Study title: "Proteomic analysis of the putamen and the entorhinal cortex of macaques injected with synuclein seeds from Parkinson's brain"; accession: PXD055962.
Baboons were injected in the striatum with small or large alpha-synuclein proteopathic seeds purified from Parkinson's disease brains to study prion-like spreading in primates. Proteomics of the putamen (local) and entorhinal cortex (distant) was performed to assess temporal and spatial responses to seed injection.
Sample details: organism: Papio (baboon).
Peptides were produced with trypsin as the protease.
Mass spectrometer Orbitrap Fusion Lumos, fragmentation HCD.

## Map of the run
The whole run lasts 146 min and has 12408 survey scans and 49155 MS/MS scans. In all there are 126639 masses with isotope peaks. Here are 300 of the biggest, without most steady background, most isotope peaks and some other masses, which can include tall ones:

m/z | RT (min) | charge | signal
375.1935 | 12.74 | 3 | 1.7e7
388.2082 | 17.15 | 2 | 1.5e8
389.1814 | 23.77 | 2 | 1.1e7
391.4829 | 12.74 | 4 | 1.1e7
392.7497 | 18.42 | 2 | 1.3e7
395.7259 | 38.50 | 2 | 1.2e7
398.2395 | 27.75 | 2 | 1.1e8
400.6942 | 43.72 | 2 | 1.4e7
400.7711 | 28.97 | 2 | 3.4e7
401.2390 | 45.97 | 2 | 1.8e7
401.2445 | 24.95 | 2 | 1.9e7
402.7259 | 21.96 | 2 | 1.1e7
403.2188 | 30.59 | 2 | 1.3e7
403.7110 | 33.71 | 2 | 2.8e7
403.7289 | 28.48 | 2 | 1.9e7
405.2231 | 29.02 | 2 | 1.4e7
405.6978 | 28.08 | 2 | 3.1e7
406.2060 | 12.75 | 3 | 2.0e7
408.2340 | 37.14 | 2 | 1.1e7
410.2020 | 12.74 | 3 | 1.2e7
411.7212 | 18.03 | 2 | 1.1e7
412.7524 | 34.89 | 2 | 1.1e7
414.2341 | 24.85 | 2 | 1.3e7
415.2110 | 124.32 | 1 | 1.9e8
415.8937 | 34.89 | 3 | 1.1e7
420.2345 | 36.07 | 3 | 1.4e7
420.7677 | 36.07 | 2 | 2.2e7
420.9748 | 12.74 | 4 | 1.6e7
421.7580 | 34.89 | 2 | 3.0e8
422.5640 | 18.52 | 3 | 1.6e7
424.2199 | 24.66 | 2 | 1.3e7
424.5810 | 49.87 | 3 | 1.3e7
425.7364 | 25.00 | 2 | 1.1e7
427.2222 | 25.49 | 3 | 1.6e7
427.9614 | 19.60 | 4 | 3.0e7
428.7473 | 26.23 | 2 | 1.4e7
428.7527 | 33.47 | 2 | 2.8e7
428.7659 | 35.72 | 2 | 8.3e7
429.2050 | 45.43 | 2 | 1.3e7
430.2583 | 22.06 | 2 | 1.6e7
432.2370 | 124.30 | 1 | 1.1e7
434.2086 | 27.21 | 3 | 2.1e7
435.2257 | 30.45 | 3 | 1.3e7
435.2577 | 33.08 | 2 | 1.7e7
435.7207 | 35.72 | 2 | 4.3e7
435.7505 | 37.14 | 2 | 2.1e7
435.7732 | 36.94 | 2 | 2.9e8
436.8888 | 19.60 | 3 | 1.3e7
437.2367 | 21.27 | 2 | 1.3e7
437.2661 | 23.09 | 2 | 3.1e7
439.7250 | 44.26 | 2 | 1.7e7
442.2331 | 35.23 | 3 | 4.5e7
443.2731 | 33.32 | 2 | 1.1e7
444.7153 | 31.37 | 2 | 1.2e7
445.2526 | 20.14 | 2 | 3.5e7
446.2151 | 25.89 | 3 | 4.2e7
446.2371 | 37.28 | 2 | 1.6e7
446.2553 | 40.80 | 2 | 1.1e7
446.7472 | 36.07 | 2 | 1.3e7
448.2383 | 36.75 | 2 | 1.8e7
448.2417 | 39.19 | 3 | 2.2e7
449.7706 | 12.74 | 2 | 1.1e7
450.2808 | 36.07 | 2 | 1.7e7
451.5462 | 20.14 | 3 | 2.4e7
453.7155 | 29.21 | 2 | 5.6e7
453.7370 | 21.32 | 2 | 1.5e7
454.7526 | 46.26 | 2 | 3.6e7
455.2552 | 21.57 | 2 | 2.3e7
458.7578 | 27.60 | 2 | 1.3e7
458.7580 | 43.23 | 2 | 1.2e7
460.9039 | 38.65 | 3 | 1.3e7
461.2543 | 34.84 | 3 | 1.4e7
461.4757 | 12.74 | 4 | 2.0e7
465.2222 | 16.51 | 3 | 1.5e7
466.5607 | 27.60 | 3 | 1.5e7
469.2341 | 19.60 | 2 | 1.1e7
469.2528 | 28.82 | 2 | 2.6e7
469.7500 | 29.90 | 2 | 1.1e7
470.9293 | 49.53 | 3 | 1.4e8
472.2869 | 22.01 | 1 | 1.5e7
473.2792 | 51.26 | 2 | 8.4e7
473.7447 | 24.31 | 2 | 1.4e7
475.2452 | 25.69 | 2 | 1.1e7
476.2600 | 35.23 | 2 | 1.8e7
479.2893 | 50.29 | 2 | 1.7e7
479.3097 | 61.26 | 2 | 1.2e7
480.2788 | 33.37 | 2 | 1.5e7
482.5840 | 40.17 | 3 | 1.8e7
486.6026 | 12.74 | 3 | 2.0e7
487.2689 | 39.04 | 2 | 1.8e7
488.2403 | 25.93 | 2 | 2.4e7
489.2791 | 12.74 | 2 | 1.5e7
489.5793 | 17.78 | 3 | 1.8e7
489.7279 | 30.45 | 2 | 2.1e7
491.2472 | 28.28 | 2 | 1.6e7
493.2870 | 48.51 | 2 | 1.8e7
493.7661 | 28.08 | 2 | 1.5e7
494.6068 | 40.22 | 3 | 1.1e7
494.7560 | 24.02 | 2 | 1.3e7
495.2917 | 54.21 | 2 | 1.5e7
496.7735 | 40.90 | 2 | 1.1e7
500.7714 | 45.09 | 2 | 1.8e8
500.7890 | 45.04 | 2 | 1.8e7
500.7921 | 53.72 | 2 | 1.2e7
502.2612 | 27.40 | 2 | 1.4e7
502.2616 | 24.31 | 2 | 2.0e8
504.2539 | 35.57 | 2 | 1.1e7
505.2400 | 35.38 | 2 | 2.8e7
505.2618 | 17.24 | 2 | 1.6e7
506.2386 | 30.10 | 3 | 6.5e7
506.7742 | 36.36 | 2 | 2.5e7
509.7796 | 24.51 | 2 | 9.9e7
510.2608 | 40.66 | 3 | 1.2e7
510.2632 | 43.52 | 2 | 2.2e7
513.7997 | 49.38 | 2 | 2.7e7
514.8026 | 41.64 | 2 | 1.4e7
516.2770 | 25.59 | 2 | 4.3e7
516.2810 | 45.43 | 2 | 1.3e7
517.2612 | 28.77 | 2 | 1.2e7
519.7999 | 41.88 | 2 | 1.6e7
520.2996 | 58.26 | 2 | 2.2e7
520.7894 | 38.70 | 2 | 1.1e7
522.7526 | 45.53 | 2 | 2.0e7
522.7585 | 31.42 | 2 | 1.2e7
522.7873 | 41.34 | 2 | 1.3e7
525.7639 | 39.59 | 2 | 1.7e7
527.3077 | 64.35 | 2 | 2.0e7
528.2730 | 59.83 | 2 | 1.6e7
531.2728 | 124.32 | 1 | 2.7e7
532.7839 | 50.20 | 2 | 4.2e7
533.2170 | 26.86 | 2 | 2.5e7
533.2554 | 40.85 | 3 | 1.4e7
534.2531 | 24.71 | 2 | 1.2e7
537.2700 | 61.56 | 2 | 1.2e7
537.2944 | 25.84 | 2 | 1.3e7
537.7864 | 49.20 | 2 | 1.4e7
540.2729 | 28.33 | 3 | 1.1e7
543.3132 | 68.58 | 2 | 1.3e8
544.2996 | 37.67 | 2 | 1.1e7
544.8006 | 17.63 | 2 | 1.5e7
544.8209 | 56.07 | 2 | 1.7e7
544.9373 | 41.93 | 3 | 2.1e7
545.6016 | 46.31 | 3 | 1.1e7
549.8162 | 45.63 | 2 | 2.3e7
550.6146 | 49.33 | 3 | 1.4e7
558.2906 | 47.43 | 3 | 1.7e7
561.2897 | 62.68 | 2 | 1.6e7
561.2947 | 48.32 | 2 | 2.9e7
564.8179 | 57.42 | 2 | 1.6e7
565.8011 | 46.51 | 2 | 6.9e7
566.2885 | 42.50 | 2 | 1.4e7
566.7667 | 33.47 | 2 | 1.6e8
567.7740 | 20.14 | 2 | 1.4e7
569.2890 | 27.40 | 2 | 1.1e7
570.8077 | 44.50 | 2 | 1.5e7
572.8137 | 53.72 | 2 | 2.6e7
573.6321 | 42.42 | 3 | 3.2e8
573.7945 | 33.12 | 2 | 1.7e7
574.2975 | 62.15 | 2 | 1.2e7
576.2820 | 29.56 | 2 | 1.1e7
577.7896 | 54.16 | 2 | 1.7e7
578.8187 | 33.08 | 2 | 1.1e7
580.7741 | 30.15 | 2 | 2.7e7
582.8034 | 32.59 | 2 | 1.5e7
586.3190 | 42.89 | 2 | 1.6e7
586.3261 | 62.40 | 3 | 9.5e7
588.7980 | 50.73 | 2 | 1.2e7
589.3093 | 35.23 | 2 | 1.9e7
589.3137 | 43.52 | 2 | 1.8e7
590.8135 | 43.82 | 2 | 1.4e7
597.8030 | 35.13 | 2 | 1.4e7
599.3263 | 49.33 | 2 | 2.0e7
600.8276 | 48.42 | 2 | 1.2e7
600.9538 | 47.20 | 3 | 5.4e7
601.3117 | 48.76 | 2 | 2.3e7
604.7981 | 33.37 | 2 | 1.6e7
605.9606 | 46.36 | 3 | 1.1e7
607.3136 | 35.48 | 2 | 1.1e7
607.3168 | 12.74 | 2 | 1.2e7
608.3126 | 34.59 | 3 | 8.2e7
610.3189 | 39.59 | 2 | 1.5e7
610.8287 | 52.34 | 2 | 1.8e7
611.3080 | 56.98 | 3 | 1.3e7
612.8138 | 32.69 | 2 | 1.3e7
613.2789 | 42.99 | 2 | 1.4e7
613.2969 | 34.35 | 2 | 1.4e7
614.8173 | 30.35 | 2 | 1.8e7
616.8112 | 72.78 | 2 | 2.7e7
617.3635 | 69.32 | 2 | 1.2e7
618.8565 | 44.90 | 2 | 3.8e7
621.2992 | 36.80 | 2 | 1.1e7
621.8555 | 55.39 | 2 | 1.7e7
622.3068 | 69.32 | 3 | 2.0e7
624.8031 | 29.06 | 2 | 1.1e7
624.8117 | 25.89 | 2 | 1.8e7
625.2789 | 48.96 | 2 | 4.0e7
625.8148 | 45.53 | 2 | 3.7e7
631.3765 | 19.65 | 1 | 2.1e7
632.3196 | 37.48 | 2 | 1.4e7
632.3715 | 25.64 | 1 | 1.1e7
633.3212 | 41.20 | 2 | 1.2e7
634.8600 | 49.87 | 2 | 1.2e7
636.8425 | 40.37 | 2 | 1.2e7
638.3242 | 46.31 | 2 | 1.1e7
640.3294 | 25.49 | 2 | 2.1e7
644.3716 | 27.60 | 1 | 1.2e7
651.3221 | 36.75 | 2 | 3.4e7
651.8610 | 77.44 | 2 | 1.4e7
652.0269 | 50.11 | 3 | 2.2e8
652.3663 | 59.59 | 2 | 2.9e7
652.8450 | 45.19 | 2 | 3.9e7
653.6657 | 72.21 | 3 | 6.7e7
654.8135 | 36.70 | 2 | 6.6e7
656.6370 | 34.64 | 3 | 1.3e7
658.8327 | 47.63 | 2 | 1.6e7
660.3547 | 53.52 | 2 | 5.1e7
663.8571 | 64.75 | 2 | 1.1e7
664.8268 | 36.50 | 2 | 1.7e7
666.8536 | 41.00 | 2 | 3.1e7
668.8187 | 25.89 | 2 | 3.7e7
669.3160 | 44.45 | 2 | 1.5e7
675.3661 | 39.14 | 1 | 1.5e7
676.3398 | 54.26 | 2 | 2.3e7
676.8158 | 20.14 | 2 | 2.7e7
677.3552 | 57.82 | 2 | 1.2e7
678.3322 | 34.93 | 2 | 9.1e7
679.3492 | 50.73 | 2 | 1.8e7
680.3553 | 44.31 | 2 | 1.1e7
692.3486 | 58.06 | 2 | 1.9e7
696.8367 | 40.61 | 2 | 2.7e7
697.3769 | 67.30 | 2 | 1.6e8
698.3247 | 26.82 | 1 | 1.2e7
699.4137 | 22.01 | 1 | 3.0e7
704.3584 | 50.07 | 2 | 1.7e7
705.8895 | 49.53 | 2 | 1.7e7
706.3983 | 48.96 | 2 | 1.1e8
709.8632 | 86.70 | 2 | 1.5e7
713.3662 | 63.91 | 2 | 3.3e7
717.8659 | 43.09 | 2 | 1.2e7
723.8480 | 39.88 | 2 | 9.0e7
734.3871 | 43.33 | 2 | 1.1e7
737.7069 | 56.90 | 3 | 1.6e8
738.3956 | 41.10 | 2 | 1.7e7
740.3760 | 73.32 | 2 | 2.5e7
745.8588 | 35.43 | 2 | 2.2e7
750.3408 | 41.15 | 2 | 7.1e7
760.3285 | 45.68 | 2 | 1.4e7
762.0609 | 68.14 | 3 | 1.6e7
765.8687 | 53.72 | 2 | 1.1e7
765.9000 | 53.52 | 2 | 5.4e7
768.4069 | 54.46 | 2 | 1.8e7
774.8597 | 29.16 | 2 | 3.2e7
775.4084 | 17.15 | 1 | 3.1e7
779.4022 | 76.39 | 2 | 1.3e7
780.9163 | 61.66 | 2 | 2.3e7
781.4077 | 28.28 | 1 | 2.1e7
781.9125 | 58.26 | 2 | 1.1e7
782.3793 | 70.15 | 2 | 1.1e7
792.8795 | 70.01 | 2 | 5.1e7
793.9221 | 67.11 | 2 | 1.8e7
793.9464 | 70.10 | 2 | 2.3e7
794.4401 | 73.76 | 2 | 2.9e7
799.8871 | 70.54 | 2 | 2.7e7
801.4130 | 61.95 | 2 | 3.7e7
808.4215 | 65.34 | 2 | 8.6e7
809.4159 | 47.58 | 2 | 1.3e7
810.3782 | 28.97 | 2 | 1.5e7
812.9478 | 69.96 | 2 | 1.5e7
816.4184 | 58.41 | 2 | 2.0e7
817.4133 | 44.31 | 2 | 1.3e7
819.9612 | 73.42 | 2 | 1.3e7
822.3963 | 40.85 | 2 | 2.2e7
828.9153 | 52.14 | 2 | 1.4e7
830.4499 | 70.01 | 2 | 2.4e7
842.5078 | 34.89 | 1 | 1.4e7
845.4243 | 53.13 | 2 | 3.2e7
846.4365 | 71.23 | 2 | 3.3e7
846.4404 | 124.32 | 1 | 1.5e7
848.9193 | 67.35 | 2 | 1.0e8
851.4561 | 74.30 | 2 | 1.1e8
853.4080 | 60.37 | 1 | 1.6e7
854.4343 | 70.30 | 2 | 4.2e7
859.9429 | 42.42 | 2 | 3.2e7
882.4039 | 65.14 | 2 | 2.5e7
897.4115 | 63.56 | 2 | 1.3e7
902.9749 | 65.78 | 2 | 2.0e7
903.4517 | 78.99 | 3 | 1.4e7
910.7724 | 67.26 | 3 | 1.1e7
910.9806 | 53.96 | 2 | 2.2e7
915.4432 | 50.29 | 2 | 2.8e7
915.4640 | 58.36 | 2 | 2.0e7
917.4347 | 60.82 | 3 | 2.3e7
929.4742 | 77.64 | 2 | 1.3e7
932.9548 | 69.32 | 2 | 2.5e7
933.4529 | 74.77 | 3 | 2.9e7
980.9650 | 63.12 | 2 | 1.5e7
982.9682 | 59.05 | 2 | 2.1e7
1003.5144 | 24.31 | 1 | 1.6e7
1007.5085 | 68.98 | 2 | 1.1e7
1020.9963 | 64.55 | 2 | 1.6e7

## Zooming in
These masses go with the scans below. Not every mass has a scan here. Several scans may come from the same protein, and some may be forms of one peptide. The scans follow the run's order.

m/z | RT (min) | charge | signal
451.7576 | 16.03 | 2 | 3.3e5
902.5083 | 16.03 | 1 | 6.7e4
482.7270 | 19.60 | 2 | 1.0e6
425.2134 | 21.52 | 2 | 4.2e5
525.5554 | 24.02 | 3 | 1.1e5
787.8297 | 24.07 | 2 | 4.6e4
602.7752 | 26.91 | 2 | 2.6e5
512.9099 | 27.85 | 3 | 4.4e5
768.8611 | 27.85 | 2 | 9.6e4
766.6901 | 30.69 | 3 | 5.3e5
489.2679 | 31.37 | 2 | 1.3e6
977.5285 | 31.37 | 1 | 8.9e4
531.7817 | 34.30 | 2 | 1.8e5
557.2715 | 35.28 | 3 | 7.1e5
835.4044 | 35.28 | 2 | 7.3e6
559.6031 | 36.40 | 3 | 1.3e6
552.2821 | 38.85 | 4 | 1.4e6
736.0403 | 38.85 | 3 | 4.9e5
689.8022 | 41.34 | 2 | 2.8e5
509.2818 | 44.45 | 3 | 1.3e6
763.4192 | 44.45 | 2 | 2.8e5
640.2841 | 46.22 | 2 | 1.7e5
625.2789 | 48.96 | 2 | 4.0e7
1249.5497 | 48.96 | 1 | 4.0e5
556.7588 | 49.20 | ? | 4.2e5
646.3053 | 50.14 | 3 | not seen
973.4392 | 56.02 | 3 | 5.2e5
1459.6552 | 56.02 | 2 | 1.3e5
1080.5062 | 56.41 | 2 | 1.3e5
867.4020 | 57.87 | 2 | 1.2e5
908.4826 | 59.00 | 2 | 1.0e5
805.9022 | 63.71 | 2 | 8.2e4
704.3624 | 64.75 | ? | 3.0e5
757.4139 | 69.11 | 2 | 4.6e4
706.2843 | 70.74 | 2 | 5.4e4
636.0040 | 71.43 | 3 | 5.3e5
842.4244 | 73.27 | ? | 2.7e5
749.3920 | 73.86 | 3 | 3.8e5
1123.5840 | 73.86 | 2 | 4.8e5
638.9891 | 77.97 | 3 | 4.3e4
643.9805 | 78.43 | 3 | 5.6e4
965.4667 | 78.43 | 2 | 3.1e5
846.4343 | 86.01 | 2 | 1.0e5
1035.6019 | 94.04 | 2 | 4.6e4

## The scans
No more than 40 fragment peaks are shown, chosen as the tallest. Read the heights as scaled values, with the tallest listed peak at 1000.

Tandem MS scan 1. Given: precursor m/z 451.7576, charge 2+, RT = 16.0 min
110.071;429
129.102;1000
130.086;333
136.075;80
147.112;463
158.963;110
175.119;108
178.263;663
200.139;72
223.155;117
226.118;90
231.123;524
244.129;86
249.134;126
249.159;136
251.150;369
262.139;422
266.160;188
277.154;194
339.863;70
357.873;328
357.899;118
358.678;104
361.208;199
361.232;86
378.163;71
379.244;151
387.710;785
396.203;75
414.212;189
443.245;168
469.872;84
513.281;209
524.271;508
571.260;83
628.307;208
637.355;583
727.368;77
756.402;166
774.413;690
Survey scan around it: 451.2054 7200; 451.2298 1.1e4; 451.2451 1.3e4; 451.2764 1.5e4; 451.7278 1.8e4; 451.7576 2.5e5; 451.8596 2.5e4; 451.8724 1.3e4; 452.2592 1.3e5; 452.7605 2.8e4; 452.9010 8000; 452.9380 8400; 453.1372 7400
Assigned peaks:
y1	147.11
y2	262.14
y3	361.21
y4	524.27
y5	637.36
y6	774.41
y6(2+)	387.71
b2	266.16
b3	379.24
b6	756.40
y1-H2O	129.10
y1-NH3	130.09
y2-H2O	244.13
b2-NH3	249.13
b3-H2O	361.23
precursor-NH3(2+)	443.25
int(HL-CO)	223.16
int(LY-CO)	249.16
int(HL)	251.15
int(LY)	277.15
int(YVD)	378.16
int(HLY)	414.21
int(HLYV)	513.28
imm H	110.07
imm Y	136.08
Sequences that fit:
* KHLYVDK: high, 99%

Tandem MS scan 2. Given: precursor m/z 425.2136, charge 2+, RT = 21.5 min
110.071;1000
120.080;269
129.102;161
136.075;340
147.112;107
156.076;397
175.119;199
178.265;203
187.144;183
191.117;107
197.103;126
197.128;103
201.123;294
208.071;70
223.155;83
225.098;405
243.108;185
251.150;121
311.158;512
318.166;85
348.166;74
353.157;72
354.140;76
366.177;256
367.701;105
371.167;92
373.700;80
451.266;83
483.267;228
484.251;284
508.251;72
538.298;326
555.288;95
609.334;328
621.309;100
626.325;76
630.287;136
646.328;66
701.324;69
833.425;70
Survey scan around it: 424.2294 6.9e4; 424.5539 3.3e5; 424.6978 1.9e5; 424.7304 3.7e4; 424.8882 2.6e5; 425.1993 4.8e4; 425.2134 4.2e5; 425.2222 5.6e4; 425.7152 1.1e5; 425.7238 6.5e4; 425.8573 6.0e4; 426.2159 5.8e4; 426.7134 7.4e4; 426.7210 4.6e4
Assigned peaks:
y1	156.08
y2	243.11
y3	371.17
y4	484.25
y5	621.31
y5(2+)	311.16
y6(2+)	367.70
b3	366.18
y2-H2O	225.10
y3-H2O	353.16
y3-NH3	354.14
b3-H2O	348.17
a2	201.12
int(LH-CO)	223.16
int(LH)	251.15
imm H	110.07
Sequences that fit:
* DLHIQSH: high, 99%

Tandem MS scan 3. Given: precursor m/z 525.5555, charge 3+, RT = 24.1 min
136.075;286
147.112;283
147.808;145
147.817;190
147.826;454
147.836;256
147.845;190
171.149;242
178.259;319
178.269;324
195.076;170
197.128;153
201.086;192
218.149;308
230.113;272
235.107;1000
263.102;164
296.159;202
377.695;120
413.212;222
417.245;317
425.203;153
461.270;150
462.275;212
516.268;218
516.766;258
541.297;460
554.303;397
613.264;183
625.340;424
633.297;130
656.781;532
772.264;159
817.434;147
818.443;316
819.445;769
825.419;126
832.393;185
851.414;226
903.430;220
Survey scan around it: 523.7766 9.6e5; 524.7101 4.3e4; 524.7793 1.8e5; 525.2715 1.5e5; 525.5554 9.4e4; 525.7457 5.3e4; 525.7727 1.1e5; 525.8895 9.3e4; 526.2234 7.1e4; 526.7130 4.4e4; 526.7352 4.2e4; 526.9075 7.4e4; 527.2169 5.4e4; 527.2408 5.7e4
Assigned peaks:
y1	147.11
y2	218.15
y5	541.30
y11(2+)	613.26
y12(2+)	656.78
b2	263.10
a2	235.11
Sequences that fit:
* DFSGNESC(cam)HPPEAK: fairly high, 90%

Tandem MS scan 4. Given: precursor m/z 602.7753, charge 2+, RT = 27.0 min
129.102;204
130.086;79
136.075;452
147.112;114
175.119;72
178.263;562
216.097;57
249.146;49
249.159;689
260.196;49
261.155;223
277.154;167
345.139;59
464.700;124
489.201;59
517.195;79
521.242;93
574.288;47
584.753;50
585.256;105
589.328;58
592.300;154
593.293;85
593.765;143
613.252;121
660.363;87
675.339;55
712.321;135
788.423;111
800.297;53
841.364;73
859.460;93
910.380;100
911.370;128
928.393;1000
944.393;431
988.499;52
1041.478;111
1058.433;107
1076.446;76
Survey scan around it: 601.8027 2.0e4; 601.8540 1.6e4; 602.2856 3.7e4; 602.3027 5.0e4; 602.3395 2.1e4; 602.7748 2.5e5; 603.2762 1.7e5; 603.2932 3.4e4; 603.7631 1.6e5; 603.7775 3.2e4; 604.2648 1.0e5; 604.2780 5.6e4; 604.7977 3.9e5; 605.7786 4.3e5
Assigned peaks:
y1	147.11
y2	261.16
y6	613.25
y7	712.32
y8	841.36
y9	928.39
y9(2+)	464.70
y10	1041.48
y10(2+)	521.24
b2	277.15
b5	592.30
b9	944.39
b10	1058.43
y1-H2O	129.10
y1-NH3	130.09
y9-H2O	910.38
y9-NH3	911.37
b5-H2O	574.29
a2	249.16
precursor-H2O(2+)	593.77
int(ASG)	216.10
imm Y	136.08
Sequences that fit:
* YLSEVASGDNK with a sodium ion in place of a proton (+21.982 Da); the site is not settled: fairly high, 90%

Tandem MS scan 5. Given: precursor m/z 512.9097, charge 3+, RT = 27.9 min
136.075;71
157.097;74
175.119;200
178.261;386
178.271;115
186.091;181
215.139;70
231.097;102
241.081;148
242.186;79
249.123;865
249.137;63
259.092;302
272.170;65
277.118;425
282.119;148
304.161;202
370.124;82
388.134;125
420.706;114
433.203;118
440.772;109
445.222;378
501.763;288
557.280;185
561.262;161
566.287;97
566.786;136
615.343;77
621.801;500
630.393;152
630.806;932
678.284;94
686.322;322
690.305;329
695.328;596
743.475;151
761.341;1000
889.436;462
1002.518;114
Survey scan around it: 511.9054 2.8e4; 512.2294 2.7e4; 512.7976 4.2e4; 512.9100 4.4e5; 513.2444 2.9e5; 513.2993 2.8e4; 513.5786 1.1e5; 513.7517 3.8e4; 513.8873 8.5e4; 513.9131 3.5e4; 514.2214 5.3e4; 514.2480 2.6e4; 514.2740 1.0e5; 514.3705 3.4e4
Assigned peaks:
y1	175.12
y2	304.16
y3	433.20
y4	561.26
y5	690.31
y6	761.34
y7	889.44
y7(2+)	445.22
y8	1002.52
y8(2+)	501.76
y9(2+)	566.29
y10(2+)	630.81
y11(2+)	695.33
b2	277.12
y9-H2O(2+)	557.28
y10-H2O(2+)	621.80
y11-H2O(2+)	686.32
a2	249.12
int(EE-CO)	231.10
int(EE-H2O)	241.08
int(IK)	242.19
int(EE)	259.09
int(EEE-H2O)	370.12
int(EEE)	388.13
Sequences that fit:
* FEEEIKAEQEER: high, 99%

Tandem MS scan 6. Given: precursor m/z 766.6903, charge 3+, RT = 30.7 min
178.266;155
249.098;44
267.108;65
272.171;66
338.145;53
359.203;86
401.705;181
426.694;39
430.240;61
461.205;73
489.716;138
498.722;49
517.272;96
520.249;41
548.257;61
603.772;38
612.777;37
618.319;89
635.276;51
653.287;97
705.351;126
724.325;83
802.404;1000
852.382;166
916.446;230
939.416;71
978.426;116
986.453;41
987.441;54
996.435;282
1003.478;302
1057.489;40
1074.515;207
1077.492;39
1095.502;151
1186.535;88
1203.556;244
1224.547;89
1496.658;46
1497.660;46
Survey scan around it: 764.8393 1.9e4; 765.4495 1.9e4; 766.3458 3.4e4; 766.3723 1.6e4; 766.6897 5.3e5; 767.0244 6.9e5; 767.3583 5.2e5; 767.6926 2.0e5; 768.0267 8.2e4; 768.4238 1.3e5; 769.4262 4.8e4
Assigned peaks:
y2	272.17
y3	359.20
y4	430.24
y5	517.27
y6	618.32
y7	705.35
y8	802.40
y8(2+)	401.71
y9	916.45
y10	1003.48
y11	1074.52
y12	1203.56
b2	267.11
b3	338.15
b6	653.29
b7	724.33
b8	852.38
b8(2+)	426.69
b9	939.42
b10	996.44
b10(2+)	498.72
b11	1095.50
b11(2+)	548.26
b12	1224.55
b12(2+)	612.78
b15	1496.66
y10-NH3	986.45
y11-NH3	1057.49
y12-NH3	1186.54
b2-H2O	249.10
b5-H2O	520.25
b6-H2O	635.28
b9-H2O(2+)	461.21
b10-H2O	978.43
b10-H2O(2+)	489.72
b11-H2O	1077.49
b12-H2O(2+)	603.77
b15 M+1	1497.66
Sequences that fit:
* EHASIDAQSGVEASNPSTSASPR: medium, 75%
* other: very low, 25%

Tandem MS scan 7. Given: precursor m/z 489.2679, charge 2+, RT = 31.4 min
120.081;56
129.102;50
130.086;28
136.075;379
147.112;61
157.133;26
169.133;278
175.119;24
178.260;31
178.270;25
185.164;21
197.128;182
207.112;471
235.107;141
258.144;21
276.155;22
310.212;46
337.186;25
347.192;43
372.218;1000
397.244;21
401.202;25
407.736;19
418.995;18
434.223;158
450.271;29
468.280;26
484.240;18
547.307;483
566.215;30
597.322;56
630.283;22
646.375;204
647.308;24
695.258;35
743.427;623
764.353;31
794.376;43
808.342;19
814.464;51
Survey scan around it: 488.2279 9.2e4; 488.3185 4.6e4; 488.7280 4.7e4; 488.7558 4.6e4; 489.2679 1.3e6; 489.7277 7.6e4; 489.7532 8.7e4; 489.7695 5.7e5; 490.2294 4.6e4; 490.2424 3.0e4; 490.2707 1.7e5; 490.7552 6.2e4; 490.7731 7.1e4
Assigned peaks:
y1	147.11
y2	276.16
y3	347.19
y4	434.22
y5	547.31
y6	646.38
y7	743.43
y7(2+)	372.22
y8	814.46
y8(2+)	407.74
b2	235.11
y1-H2O	129.10
y1-NH3	130.09
y2-H2O	258.14
a2	207.11
int(PV-CO)	169.13
int(PV)	197.13
int(PVI)	310.21
int(PVIS)	397.24
int(ISAE)	401.20
int(PVISA)	468.28
int(PVISAE)	597.32
imm Y	136.08
Sequences that fit:
* YAPVISAEK: high, 99%

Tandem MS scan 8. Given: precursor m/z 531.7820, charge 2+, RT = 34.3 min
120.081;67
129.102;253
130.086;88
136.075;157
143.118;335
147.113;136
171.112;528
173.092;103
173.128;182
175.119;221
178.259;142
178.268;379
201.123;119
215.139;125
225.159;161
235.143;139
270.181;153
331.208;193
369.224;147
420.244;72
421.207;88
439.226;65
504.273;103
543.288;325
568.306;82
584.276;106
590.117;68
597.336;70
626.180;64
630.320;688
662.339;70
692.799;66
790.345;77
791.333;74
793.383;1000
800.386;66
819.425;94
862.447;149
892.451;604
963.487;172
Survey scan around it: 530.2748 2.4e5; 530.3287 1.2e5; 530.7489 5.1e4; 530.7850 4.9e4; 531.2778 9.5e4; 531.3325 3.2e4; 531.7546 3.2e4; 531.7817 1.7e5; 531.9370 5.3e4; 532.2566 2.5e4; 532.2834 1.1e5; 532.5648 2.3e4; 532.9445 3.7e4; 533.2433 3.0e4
Assigned peaks:
y1	175.12
y3	331.21
y5	543.29
y6	630.32
y7	793.38
y8	892.45
y9	963.49
b2	171.11
b3	270.18
a2	143.12
int(AVYS)	421.21
imm Y	136.08
Sequences that fit:
* VAVYSPDGVR: high, 99%

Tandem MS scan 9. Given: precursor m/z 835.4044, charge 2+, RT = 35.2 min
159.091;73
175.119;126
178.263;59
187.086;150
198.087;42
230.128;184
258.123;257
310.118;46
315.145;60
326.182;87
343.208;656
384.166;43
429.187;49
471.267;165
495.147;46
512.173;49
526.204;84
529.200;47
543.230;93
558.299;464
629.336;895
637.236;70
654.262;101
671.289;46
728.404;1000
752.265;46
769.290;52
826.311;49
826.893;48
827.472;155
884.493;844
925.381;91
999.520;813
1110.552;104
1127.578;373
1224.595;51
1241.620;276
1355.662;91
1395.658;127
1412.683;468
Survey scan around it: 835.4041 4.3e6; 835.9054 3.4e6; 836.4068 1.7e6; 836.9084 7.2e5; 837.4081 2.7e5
Assigned peaks:
y1	175.12
y3	343.21
y4	471.27
y5	558.30
y6	629.34
y7	728.40
y8	827.47
y9	884.49
y10	999.52
y11	1127.58
y12	1241.62
y13	1355.66
y14	1412.68
b2	258.12
b3	315.15
b4	429.19
b5	543.23
b6	671.29
y3-NH3	326.18
y11-NH3	1110.55
y12-NH3	1224.60
y14-NH3	1395.66
b5-NH3	526.20
b6-NH3	654.26
b7-NH3	769.29
b8-NH3	826.31
b9-NH3	925.38
a2	230.13
precursor-NH3(2+)	826.89
imm W	159.09
Sequences that fit:
* AWGNNQDGVVASQPAR: high, 99%

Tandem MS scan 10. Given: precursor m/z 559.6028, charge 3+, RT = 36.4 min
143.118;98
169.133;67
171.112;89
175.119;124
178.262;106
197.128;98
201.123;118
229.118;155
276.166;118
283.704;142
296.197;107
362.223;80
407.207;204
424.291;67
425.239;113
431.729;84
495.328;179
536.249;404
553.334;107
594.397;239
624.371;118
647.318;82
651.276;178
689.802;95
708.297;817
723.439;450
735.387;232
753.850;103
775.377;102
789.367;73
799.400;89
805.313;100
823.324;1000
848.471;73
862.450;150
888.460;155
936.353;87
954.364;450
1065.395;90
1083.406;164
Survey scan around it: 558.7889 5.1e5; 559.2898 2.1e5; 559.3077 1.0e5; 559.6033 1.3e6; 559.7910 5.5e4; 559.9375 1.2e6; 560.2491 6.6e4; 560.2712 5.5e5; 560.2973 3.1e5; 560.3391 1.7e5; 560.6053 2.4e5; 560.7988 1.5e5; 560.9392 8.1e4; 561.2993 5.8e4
Assigned peaks:
y1	175.12
y2	276.17
y3	407.21
y4	536.25
y5	651.28
y6	708.30
y7	823.32
y8	954.36
y9	1083.41
y12(2+)	689.80
y13(2+)	753.85
y14(2+)	789.37
b2	171.11
b5	495.33
b6	594.40
b7	723.44
b7(2+)	362.22
y7-H2O	805.31
y8-H2O	936.35
y9-H2O	1065.40
a2	143.12
int(PV-CO)	169.13
int(PV)	197.13
int(VE-CO)	201.12
int(VE)	229.12
int(PVV)	296.20
int(KPVV)	424.29
int(PVVE)	425.24
Sequences that fit:
* VAKPVVEMDGDEMTR: high, 99%

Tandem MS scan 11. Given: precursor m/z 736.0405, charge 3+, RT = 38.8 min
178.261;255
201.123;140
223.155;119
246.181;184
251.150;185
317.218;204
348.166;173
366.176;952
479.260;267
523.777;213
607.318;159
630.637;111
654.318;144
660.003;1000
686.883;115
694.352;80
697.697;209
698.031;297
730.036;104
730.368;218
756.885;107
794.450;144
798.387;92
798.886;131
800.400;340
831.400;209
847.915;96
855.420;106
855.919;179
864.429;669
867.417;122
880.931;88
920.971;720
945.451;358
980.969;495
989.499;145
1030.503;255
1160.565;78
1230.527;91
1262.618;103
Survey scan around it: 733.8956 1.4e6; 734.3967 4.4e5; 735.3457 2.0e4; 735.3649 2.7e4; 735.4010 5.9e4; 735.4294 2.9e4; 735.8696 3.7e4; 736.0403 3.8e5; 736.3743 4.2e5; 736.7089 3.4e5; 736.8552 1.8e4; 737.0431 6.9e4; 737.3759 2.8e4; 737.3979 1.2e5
Assigned peaks:
y2	246.18
y3	317.22
y9(2+)	523.78
y11	1262.62
y13(2+)	756.89
y14(2+)	800.40
y15(2+)	864.43
y16(2+)	920.97
y17(2+)	989.50
y17(3+)	660.00
y18(3+)	697.70
b3	366.18
b4	479.26
b5	607.32
b6	694.35
b10	1160.57
b15(2+)	880.93
b16(2+)	945.45
b17(2+)	980.97
b18(2+)	1030.50
y15-H2O(2+)	855.42
y15-NH3(2+)	855.92
b3-H2O	348.17
a2	201.12
precursor-H2O(3+)	730.04
precursor-NH3(3+)	730.37
int(LH-CO)	223.16
int(LH)	251.15
y18(3+) M+1	698.03
Sequences that fit:
* DLHIQSHISETRDEVEAVK: high, 99%

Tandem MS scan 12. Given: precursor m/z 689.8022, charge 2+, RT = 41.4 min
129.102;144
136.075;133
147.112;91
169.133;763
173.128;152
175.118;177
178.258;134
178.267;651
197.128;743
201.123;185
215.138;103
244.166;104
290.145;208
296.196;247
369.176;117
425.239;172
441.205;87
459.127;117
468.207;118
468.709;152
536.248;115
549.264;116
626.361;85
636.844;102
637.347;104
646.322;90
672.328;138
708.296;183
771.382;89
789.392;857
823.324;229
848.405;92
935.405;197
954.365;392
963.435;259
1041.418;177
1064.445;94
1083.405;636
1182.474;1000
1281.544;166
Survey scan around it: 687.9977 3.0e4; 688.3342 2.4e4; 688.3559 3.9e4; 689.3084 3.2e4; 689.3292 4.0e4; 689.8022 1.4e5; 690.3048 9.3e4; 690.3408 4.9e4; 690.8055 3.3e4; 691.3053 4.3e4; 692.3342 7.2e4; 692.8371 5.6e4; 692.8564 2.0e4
Compared with scan 10, the neutral mass is about 298.20 Da lighter. Recurring here: that scan's y1, y4, y6, y7, y8 and y9. Shifted by that mass: that scan's b5 to 197.13 (b2 here), b6 to 296.20 (b3 here), b7 to 425.24 (b4 here).
Assigned peaks:
y1	175.12
y4	536.25
y6	708.30
y7	823.32
y8	954.37
y9	1083.41
y10	1182.47
y11	1281.54
b2	197.13
b3	296.20
b4	425.24
a2	169.13
Sequences that fit:
* PVVEMDGDEMTR: high, 99%

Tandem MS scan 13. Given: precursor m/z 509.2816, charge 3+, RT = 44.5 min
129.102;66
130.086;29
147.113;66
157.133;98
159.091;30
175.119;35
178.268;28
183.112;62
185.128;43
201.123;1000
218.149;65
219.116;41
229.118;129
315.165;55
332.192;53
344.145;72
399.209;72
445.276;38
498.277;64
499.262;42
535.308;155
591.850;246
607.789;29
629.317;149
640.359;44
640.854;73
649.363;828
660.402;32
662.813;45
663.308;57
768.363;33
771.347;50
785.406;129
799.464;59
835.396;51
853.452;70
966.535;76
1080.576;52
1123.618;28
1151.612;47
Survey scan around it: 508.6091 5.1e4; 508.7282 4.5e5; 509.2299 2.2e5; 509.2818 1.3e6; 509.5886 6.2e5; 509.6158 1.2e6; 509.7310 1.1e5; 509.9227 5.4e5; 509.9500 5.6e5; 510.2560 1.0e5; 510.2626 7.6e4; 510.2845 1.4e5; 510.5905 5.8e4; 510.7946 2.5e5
Assigned peaks:
y1	147.11
y2	218.15
y3	332.19
y4	445.28
y8	799.46
y10(2+)	535.31
y11(2+)	591.85
y12(2+)	649.36
b2	229.12
b3	344.15
y1-H2O	129.10
y1-NH3	130.09
y3-NH3	315.17
y12-H2O(2+)	640.36
y12-NH3(2+)	640.85
a2	201.12
int(DINR)	499.26
Sequences that fit:
* DLDINRPGTVLNAK: high, 99%

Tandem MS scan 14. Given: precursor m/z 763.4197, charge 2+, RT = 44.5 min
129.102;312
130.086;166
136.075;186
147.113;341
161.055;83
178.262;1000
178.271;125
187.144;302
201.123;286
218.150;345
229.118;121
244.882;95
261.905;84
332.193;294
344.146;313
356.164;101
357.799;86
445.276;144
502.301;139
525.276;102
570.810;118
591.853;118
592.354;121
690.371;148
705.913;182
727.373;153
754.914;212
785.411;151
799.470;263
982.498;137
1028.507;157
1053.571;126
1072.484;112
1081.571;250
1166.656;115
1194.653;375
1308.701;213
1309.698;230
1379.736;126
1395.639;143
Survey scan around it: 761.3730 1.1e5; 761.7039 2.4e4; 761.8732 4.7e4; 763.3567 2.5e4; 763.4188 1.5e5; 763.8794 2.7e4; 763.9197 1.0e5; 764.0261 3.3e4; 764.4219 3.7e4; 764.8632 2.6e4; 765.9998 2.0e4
The same neutral mass as scan 13, at another charge and at about the same time. The peaks in common include scan 13's b2, b3, y1, y2, y3, y4, y8 and y11(2+).
Assigned peaks:
y1	147.11
y2	218.15
y3	332.19
y4	445.28
y8	799.47
y11(2+)	591.85
y13(2+)	705.91
b2	229.12
b3	344.15
b6	727.37
b9	982.50
b10	1081.57
b11	1194.65
b12	1308.70
b13	1379.74
b13(2+)	690.37
y1-H2O	129.10
y1-NH3	130.09
a2	201.12
a10	1053.57
a11	1166.66
precursor-NH3(2+)	754.91
y11(2+) M+1	592.35
b12 M+1	1309.70
Sequences that fit:
* DLDINRPGTVLNAK: high, 99%

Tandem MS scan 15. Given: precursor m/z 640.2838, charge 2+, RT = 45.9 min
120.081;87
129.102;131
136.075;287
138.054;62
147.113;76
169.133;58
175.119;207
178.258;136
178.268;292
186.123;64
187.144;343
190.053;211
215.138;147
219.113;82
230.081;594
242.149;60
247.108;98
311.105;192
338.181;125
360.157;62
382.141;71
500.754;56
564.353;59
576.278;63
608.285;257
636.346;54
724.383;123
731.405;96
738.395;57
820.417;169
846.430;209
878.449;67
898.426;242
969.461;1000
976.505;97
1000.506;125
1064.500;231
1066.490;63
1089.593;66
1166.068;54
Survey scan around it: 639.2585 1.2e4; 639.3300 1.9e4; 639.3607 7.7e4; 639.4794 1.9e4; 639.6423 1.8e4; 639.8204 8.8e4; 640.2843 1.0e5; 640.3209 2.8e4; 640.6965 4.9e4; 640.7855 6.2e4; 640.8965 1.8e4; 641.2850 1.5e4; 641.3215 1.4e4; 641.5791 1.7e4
Assigned peaks:
y1	175.12
y2	338.18
y4	564.35
y5	724.38
y6	898.43
y7	969.46
b2	311.11
b3	382.14
b2-CH4SO	247.11
precursor-CH4SO(2+)	608.29
imm Y	136.08
Sequences that fit:
* YM(ox)AC(pam)C(cam)LLYR: fairly high, 90%

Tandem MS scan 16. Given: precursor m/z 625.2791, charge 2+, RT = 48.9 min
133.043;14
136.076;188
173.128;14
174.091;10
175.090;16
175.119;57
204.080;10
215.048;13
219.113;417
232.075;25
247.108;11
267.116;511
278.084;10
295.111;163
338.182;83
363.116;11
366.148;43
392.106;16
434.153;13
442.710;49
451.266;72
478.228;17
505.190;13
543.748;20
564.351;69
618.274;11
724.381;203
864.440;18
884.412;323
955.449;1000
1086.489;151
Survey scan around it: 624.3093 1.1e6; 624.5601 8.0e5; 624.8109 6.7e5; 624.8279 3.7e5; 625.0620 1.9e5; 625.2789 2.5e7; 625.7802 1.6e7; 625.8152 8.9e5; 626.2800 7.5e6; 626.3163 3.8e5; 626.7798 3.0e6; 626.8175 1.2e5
Relative to scan 15, the neutral mass is about 30.01 Da lighter. Shared peaks include that scan's y1, y2, y4 and y5.
Assigned peaks:
y1	175.12
y2	338.18
y3	451.27
y4	564.35
y5	724.38
y6	884.41
y6(2+)	442.71
y7	955.45
y7(2+)	478.23
y8	1086.49
y8(2+)	543.75
b2	295.11
b3	366.15
a2	267.12
int(AC(cam)-CO)	204.08
int(AC(cam))	232.08
int(MAC(cam))	363.12
int(AC(cam)C(cam))	392.11
int(C(cam)C(cam)L)	434.15
int(AC(cam)C(cam)L)	505.19
imm C(cam)	133.04
imm Y	136.08
Sequences that fit:
* YMAC(cam)C(cam)LLYR: high, 99%

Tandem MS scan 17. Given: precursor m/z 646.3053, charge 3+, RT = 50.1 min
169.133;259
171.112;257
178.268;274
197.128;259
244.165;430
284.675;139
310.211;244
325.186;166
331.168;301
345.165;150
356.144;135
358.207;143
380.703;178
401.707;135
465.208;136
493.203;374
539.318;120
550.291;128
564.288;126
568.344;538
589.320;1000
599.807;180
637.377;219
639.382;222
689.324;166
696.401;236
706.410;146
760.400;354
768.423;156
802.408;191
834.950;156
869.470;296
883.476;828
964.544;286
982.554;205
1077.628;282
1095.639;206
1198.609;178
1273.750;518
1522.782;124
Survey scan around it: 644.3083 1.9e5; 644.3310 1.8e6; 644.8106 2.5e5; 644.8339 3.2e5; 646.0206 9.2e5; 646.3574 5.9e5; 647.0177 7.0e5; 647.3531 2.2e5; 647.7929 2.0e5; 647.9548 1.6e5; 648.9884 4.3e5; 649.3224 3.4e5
Assigned peaks:
y6	760.40
y6(2+)	380.70
y6-CH4SO	696.40
y11-H2O(2+)	689.32
Sequences that fit:
* GTFVHSTWTC(cam)PM(ox)EVLR: low, 60%
* other: low, 40%

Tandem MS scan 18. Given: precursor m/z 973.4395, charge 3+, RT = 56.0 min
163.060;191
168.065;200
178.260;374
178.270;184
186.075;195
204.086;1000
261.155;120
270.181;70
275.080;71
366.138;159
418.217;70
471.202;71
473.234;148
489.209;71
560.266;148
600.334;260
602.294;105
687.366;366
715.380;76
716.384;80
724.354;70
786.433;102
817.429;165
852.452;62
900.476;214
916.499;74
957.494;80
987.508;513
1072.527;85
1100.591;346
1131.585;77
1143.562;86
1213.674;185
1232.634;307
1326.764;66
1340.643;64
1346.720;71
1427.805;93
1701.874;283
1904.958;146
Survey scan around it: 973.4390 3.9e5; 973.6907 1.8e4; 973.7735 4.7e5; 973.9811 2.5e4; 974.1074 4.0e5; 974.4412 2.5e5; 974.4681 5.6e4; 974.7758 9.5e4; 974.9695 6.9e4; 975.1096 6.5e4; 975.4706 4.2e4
Assigned peaks:
y3	261.16
y6	600.33
y7	687.37
y8	786.43
y9	900.48
y10	987.51
y11	1100.59
y12	1213.67
y13	1326.76
y14	1427.81
b2	275.08
b4	489.21
b5	602.29
b6	715.38
b4-H2O	471.20
oxonium HexNAc-2H2O	168.07
oxonium HexNAc-H2O	186.08
oxonium HexNAc	204.09
oxonium HexHexNAc	366.14
Y0	1701.87
Y1	1904.96
Sequences that fit:
* NC(cam)TLLLSNVSPELGGK + an N-glycan of composition HexNAc2Hex5 (+1216.423 Da) (site open): fairly high, 90%

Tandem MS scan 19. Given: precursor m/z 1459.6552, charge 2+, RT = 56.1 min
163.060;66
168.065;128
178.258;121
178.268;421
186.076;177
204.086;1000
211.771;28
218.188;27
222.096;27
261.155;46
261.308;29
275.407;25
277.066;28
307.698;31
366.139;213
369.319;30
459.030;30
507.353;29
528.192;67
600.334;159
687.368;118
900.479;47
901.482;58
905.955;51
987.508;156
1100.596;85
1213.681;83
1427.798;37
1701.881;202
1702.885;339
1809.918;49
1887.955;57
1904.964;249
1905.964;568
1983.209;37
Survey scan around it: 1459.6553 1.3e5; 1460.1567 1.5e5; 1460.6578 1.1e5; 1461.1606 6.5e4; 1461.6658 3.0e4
Assigned peaks:
y3	261.16
y6	600.33
y7	687.37
y9	900.48
y10	987.51
y11	1100.60
y12	1213.68
y14	1427.80
oxonium HexNAc-2H2O	168.07
oxonium HexNAc-H2O	186.08
oxonium HexNAc	204.09
oxonium HexHexNAc	366.14
oxonium Hex2HexNAc	528.19
Y0	1701.88
Y1	1904.96
Y0 M+1	1702.89
Sequences that fit:
* NC(cam)TLLLSNVSPELGGK + an N-glycan of composition HexNAc2Hex5 (+1216.423 Da) (site open): fairly high, 90%

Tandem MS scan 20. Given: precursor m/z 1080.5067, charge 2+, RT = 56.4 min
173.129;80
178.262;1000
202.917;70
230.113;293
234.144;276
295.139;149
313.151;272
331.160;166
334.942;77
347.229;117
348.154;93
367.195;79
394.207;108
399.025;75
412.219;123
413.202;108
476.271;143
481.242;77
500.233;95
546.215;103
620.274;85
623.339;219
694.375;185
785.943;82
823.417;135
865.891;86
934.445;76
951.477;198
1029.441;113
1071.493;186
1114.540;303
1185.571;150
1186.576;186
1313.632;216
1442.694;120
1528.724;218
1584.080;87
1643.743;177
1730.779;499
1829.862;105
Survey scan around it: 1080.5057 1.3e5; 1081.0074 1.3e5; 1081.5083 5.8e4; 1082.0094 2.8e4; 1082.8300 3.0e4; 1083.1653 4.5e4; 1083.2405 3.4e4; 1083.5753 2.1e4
Assigned peaks:
y2	234.14
y3	347.23
y4	476.27
y5	623.34
y6	694.38
y7	823.42
y8	951.48
y9	1114.54
y10	1185.57
y11	1313.63
y13	1528.72
y14	1643.74
y15	1730.78
y15(2+)	865.89
y16	1829.86
b2	230.11
b3	331.16
y8-NH3	934.45
b3-H2O	313.15
b4-H2O	412.22
b4-NH3	413.20
b5-NH3	500.23
b10-NH3	1029.44
precursor-H2O(2+)	1071.49
int(EAF)	348.15
y10 M+1	1186.58
Sequences that fit:
* QTTVSN(deam)SQQAYQEAFEISK: high, 98%

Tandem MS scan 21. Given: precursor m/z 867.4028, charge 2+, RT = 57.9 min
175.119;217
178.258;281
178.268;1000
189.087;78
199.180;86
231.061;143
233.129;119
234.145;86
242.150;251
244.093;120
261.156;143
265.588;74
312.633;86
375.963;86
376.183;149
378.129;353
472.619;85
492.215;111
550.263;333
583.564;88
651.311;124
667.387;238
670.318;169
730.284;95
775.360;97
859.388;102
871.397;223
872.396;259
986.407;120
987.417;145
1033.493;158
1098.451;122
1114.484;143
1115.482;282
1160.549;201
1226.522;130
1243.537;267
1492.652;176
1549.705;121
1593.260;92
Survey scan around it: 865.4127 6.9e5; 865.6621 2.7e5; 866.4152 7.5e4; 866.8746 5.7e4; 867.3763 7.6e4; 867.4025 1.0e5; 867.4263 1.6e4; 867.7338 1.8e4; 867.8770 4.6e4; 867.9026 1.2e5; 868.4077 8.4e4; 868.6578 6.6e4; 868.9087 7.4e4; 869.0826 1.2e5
Assigned peaks:
y2	261.16
y3	376.18
y5	670.32
y8	1033.49
y12	1492.65
b2	242.15
Sequences that fit:
* IQDDQTTYVFFDNK: fairly high, 90%

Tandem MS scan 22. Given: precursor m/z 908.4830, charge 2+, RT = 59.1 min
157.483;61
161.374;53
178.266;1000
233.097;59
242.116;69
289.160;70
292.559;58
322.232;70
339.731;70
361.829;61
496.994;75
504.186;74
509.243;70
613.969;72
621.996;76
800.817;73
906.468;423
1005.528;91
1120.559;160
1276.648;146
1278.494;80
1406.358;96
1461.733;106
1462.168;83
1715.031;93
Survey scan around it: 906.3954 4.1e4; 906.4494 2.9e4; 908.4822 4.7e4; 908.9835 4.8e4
Assigned peaks:
y8	906.47
y9	1005.53
y10	1120.56
y12	1276.65
y14	1461.73
Sequences that fit:
* IIQGQGVDVPLSETGFR: fairly high, 90%

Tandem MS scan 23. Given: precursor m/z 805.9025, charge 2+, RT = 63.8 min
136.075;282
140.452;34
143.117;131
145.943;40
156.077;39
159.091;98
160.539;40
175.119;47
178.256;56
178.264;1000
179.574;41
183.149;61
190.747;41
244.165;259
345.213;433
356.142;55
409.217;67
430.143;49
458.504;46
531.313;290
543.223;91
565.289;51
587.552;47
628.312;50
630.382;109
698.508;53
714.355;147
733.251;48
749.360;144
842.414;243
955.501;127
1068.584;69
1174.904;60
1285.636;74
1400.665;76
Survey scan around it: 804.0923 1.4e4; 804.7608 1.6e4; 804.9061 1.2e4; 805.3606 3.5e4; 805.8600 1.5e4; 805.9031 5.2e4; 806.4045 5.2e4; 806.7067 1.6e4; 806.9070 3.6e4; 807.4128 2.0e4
Assigned peaks:
y1	175.12
y3	409.22
y6	714.36
y7	842.41
y8	955.50
y9	1068.58
y11	1285.64
y12	1400.67
y13(2+)	749.36
b5	543.22
a2	183.15
imm Y	136.08
Sequences that fit:
* LPDGC(cam)LLQGTFYAR: high, 99%

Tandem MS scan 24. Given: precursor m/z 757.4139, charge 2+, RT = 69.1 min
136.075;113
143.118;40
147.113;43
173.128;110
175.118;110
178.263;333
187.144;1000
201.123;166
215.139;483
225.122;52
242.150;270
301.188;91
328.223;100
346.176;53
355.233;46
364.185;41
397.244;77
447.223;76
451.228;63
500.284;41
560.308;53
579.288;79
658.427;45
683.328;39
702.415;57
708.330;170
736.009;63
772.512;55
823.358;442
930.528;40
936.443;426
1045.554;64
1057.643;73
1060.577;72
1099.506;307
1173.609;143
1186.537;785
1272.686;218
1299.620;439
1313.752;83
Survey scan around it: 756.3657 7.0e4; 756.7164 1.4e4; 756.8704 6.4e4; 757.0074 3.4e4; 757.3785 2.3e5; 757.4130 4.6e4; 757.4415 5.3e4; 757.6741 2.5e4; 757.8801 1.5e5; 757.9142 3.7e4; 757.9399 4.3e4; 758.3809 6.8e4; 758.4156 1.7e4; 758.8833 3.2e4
Assigned peaks:
y1	175.12
y6	702.42
y8	930.53
y9	1045.55
y10	1173.61
y11	1272.69
b2	242.15
b2-NH3	225.12
Sequences that fit:
* IQVQDDLLETLAR: fairly high, 90%
Probably mixed in: TIISYIDEQFER, 2+, precursor 757.38. Ions: b2 215.14, b3 328.22, y3 451.23, y4 579.29, y5 708.33, y6 823.36, y7 936.44, y8 1099.51, y9 1186.54, y10 1299.62

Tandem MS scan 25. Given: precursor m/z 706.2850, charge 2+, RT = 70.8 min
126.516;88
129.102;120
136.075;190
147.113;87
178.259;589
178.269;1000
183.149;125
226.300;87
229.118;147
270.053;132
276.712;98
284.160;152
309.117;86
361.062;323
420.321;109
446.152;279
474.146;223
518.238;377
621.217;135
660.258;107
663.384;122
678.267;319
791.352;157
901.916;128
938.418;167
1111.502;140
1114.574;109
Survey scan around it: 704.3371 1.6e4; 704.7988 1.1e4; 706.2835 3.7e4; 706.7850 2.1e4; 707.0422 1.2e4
Assigned peaks:
y1	147.11
y4	518.24
y5	678.27
y6	791.35
y7	938.42
b3	361.06
b4	474.15
b5	621.22
y1-H2O	129.10
a4	446.15
Sequences that fit:
* C(pyrocam)C(cam)GLFIC(cam)PC(cam)NK: medium, 75%
* other: very low, 25%

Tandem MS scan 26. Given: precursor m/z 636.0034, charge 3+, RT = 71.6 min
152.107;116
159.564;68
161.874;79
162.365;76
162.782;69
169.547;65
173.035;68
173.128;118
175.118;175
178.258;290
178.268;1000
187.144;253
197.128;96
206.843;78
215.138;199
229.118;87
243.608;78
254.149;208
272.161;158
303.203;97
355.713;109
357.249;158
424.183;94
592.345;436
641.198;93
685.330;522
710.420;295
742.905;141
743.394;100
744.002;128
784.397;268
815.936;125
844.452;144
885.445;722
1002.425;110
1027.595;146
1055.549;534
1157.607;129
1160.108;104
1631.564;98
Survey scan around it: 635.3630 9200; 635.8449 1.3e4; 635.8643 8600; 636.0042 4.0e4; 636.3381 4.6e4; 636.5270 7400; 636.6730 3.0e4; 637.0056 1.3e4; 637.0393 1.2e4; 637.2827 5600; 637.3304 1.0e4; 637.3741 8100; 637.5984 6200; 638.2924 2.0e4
Assigned peaks: nothing assigned
Sequences that fit: no reliable match

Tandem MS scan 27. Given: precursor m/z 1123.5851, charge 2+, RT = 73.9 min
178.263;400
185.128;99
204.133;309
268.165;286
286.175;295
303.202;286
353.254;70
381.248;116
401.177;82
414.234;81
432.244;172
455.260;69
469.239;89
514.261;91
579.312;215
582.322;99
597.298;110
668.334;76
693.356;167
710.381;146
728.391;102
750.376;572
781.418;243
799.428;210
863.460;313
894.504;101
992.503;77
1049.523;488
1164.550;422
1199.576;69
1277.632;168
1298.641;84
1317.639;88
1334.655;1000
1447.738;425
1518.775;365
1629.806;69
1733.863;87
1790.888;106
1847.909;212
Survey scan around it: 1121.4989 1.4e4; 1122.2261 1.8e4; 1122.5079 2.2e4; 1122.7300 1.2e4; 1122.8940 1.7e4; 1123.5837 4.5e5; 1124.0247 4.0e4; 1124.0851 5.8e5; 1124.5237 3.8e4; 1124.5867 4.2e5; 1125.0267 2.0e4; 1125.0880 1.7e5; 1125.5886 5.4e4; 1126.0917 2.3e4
Assigned peaks:
y2	204.13
y3	303.20
y4	432.24
y5	579.31
y6	693.36
y7	750.38
y8	863.46
y9	992.50
y10	1049.52
y11	1164.55
y12	1277.63
y13	1334.66
y14	1447.74
y15	1518.78
y17	1733.86
y18	1790.89
y19	1847.91
b2	185.13
b3	286.18
b8	728.39
b9	799.43
y4-H2O	414.23
y13-NH3	1317.64
y16-NH3	1629.81
b3-H2O	268.17
b4-H2O	381.25
b7-H2O	582.32
b8-H2O	710.38
b9-H2O	781.42
b10-H2O	894.50
Sequences that fit:
* LATLGGSQALGLDGEIGNFEVGK: high, 99%

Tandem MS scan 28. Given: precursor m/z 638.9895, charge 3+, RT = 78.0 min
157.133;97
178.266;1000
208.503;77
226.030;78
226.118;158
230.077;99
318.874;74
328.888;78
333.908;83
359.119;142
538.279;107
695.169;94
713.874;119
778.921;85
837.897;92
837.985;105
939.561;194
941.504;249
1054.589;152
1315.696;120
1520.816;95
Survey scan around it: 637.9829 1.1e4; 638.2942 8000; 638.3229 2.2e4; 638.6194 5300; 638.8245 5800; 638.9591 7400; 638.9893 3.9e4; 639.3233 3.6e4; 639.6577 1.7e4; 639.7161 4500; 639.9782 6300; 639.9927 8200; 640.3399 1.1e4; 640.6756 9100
Assigned peaks:
y8	941.50
y9	1054.59
y11	1315.70
y13(2+)	778.92
b2	230.08
b3	359.12
y12-NH3(2+)	713.87
Sequences that fit:
* NDEIQNFIDTLNHTLK: fairly high, 90%

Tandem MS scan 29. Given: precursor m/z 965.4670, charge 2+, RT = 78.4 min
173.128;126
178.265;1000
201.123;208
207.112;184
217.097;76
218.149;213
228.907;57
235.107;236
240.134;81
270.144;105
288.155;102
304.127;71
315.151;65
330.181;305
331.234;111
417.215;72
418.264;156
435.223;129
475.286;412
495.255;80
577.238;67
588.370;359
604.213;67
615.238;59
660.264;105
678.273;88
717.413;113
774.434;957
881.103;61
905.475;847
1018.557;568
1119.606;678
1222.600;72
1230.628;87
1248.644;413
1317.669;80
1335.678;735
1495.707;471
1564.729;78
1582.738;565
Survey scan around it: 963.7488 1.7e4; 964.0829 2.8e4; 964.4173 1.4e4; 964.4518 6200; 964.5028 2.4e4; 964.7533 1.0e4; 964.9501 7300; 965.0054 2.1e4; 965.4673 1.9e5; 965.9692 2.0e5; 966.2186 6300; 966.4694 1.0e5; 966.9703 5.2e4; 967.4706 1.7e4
Assigned peaks:
y2	218.15
y3	331.23
y4	418.26
y5	475.29
y6	588.37
y7	717.41
y8	774.43
y9	905.48
y10	1018.56
y11	1119.61
y12	1248.64
y13	1335.68
y14	1495.71
y15	1582.74
b2	235.11
b4	435.22
y2-NH3	201.12
y12-H2O	1230.63
y13-H2O	1317.67
y15-H2O	1564.73
b2-H2O	217.10
b3-H2O	330.18
b4-H2O	417.22
b5-H2O	577.24
a2	207.11
int(SLS-H2O)	270.14
int(SLS)	288.16
Sequences that fit:
* FSLSC(cam)SETLMGELGSIAK: high, 99%

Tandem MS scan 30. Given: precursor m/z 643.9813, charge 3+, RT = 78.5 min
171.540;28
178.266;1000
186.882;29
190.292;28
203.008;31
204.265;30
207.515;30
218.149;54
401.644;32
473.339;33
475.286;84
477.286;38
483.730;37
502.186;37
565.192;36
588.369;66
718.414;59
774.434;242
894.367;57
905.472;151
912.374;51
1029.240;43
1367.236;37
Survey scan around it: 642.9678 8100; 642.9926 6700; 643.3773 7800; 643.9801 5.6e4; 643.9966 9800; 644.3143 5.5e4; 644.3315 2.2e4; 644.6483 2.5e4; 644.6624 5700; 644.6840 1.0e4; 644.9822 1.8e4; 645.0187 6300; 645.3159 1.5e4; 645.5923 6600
Same neutral mass as scan 29, at another charge and at about the same time. Shared peaks include that scan's y2, y5, y6, y8 and y9.
Assigned peaks:
y2	218.15
y5	475.29
y6	588.37
y8	774.43
y9	905.47
b8	912.37
b8-H2O	894.37
Sequences that fit:
* FSLSC(cam)SETLMGELGSIAK: fairly high, 90%

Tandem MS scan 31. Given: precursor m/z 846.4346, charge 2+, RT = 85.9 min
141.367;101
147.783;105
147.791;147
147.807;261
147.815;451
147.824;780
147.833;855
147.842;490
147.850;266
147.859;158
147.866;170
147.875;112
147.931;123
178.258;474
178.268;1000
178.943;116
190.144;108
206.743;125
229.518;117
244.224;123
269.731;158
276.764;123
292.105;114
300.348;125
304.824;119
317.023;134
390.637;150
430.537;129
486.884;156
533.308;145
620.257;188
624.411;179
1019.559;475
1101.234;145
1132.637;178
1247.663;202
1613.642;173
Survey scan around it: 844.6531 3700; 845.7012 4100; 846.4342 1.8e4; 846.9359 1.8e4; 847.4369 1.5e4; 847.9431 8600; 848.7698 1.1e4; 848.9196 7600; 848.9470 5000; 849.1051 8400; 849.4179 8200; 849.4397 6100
Assigned peaks:
y4	533.31
y8	1019.56
y9	1132.64
y10	1247.66
Sequences that fit:
* SGSNVDLPFLEWVTK: fairly high, 90%

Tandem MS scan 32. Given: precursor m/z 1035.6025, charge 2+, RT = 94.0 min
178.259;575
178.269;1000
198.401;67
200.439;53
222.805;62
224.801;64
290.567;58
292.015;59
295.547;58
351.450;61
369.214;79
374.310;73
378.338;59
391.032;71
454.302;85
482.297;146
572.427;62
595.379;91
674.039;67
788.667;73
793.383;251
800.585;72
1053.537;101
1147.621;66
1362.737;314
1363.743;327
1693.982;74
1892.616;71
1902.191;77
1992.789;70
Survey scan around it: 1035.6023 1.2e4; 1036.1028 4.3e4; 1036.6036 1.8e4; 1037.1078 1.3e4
Assigned peaks:
y8	793.38
y10	1053.54
y13	1362.74
b6	595.38
y13 M+1	1363.74
Sequences that fit:
* ILPLTGIPVLFLPGNAGSYK: low, 60%
* other: low, 40%

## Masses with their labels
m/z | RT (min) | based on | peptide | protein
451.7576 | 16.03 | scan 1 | KHLYVDK | SUCLG1
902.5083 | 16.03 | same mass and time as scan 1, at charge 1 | KHLYVDK | SUCLG1
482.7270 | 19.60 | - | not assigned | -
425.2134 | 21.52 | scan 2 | DLHIQSH | GDA
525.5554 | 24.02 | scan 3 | DFSGNESC(cam)HPPEAK | SEPTIN4
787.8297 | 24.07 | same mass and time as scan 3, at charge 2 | DFSGNESC(cam)HPPEAK | SEPTIN4
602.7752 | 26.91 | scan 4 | YLSEVASGDNK plus a sodium ion in place of a proton (+21.982 Da), site not determined | YWHAB
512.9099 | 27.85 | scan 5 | FEEEIKAEQEER | EFHD2
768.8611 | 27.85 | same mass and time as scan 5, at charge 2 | FEEEIKAEQEER | EFHD2
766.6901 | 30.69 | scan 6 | EHASIDAQSGVEASNPSTSASPR (uncertain) | -
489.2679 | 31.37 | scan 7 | YAPVISAEK | Tubulin alpha chain (A0A096P3B3)
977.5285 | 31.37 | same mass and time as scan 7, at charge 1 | YAPVISAEK | Tubulin alpha chain (A0A096P3B3)
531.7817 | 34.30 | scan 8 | VAVYSPDGVR | MCU
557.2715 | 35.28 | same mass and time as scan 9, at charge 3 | AWGNNQDGVVASQPAR | SNAP25
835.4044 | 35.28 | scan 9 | AWGNNQDGVVASQPAR | SNAP25
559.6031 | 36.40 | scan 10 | VAKPVVEMDGDEMTR | IDH2
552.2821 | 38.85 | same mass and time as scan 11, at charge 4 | DLHIQSHISETRDEVEAVK | GDA
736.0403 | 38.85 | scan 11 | DLHIQSHISETRDEVEAVK | GDA
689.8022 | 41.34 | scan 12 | PVVEMDGDEMTR | IDH2
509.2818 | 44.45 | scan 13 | DLDINRPGTVLNAK | NDRG4
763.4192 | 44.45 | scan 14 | DLDINRPGTVLNAK | NDRG4
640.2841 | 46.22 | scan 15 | YM(ox)AC(pam)C(cam)LLYR | Tubulin alpha chain (A0A096P3B3)
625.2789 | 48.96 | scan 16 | YMAC(cam)C(cam)LLYR | Tubulin alpha chain (A0A096P3B3)
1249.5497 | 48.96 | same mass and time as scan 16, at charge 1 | YMAC(cam)C(cam)LLYR | Tubulin alpha chain (A0A096P3B3)
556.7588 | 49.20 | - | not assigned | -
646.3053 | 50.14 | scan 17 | GTFVHSTWTC(cam)PM(ox)EVLR (uncertain) | GDA, if the peptide is right
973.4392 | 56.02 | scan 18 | NC(cam)TLLLSNVSPELGGK + an N-glycan of composition HexNAc2Hex5 (+1216.423 Da) (site open) | MAG
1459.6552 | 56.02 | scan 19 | NC(cam)TLLLSNVSPELGGK and an N-glycan of composition HexNAc2Hex5 (+1216.423 Da), position not fixed by the fragments | MAG
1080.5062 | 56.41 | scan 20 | QTTVSN(deam)SQQAYQEAFEISK | YWHAB
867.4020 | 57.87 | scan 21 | IQDDQTTYVFFDNK | JAM3
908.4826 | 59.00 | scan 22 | IIQGQGVDVPLSETGFR | TIGAR
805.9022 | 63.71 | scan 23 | LPDGC(cam)LLQGTFYAR | UBXN6
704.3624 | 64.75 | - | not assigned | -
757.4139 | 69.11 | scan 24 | IQVQDDLLETLAR | ADAM11
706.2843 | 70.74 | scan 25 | C(pyrocam)C(cam)GLFIC(cam)PC(cam)NK (uncertain) | a variant or close relative of SNAP25, if the peptide is right
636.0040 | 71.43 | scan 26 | not assigned | -
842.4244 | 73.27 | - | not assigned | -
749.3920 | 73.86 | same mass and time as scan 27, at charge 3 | LATLGGSQALGLDGEIGNFEVGK | GDA
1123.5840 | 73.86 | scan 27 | LATLGGSQALGLDGEIGNFEVGK | GDA
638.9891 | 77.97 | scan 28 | NDEIQNFIDTLNHTLK | FSD1L
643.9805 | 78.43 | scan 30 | FSLSC(cam)SETLMGELGSIAK | GDA
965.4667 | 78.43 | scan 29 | FSLSC(cam)SETLMGELGSIAK | GDA
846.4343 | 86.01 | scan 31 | SGSNVDLPFLEWVTK | GDA
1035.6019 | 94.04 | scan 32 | ILPLTGIPVLFLPGNAGSYK (uncertain) | PGAP1, if the peptide is right

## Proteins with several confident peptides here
- Scans 2, 11, 27, 29, 30 and 31: 5 peptides of Guanine deaminase (GDA, A0A096P1R9, Papio anubis). These scans cover residues 91-105, 214-231, 234-252 and 371-393 of its 472 residues. Scan 17 may belong here too.
- Scans 4 and 20: 2 peptides of Tyrosine 3-monooxygenase/tryptophan 5-monooxygenase activation protein beta (YWHAB, A0A096NX85, Papio anubis). These scans cover residues 130-159 of its 246 residues.
- Scans 7, 15 and 16: 2 peptides of Tubulin alpha chain (A0A096P3B3, Papio anubis). These scans cover residues 272-280 and 312-320 of its 449 residues.
- Scans 10 and 12: 2 peptides of Isocitrate dehydrogenase [NADP] (IDH2, A0A2I3NGT7, Papio anubis). These scans cover residues 55-69 of its 461 residues.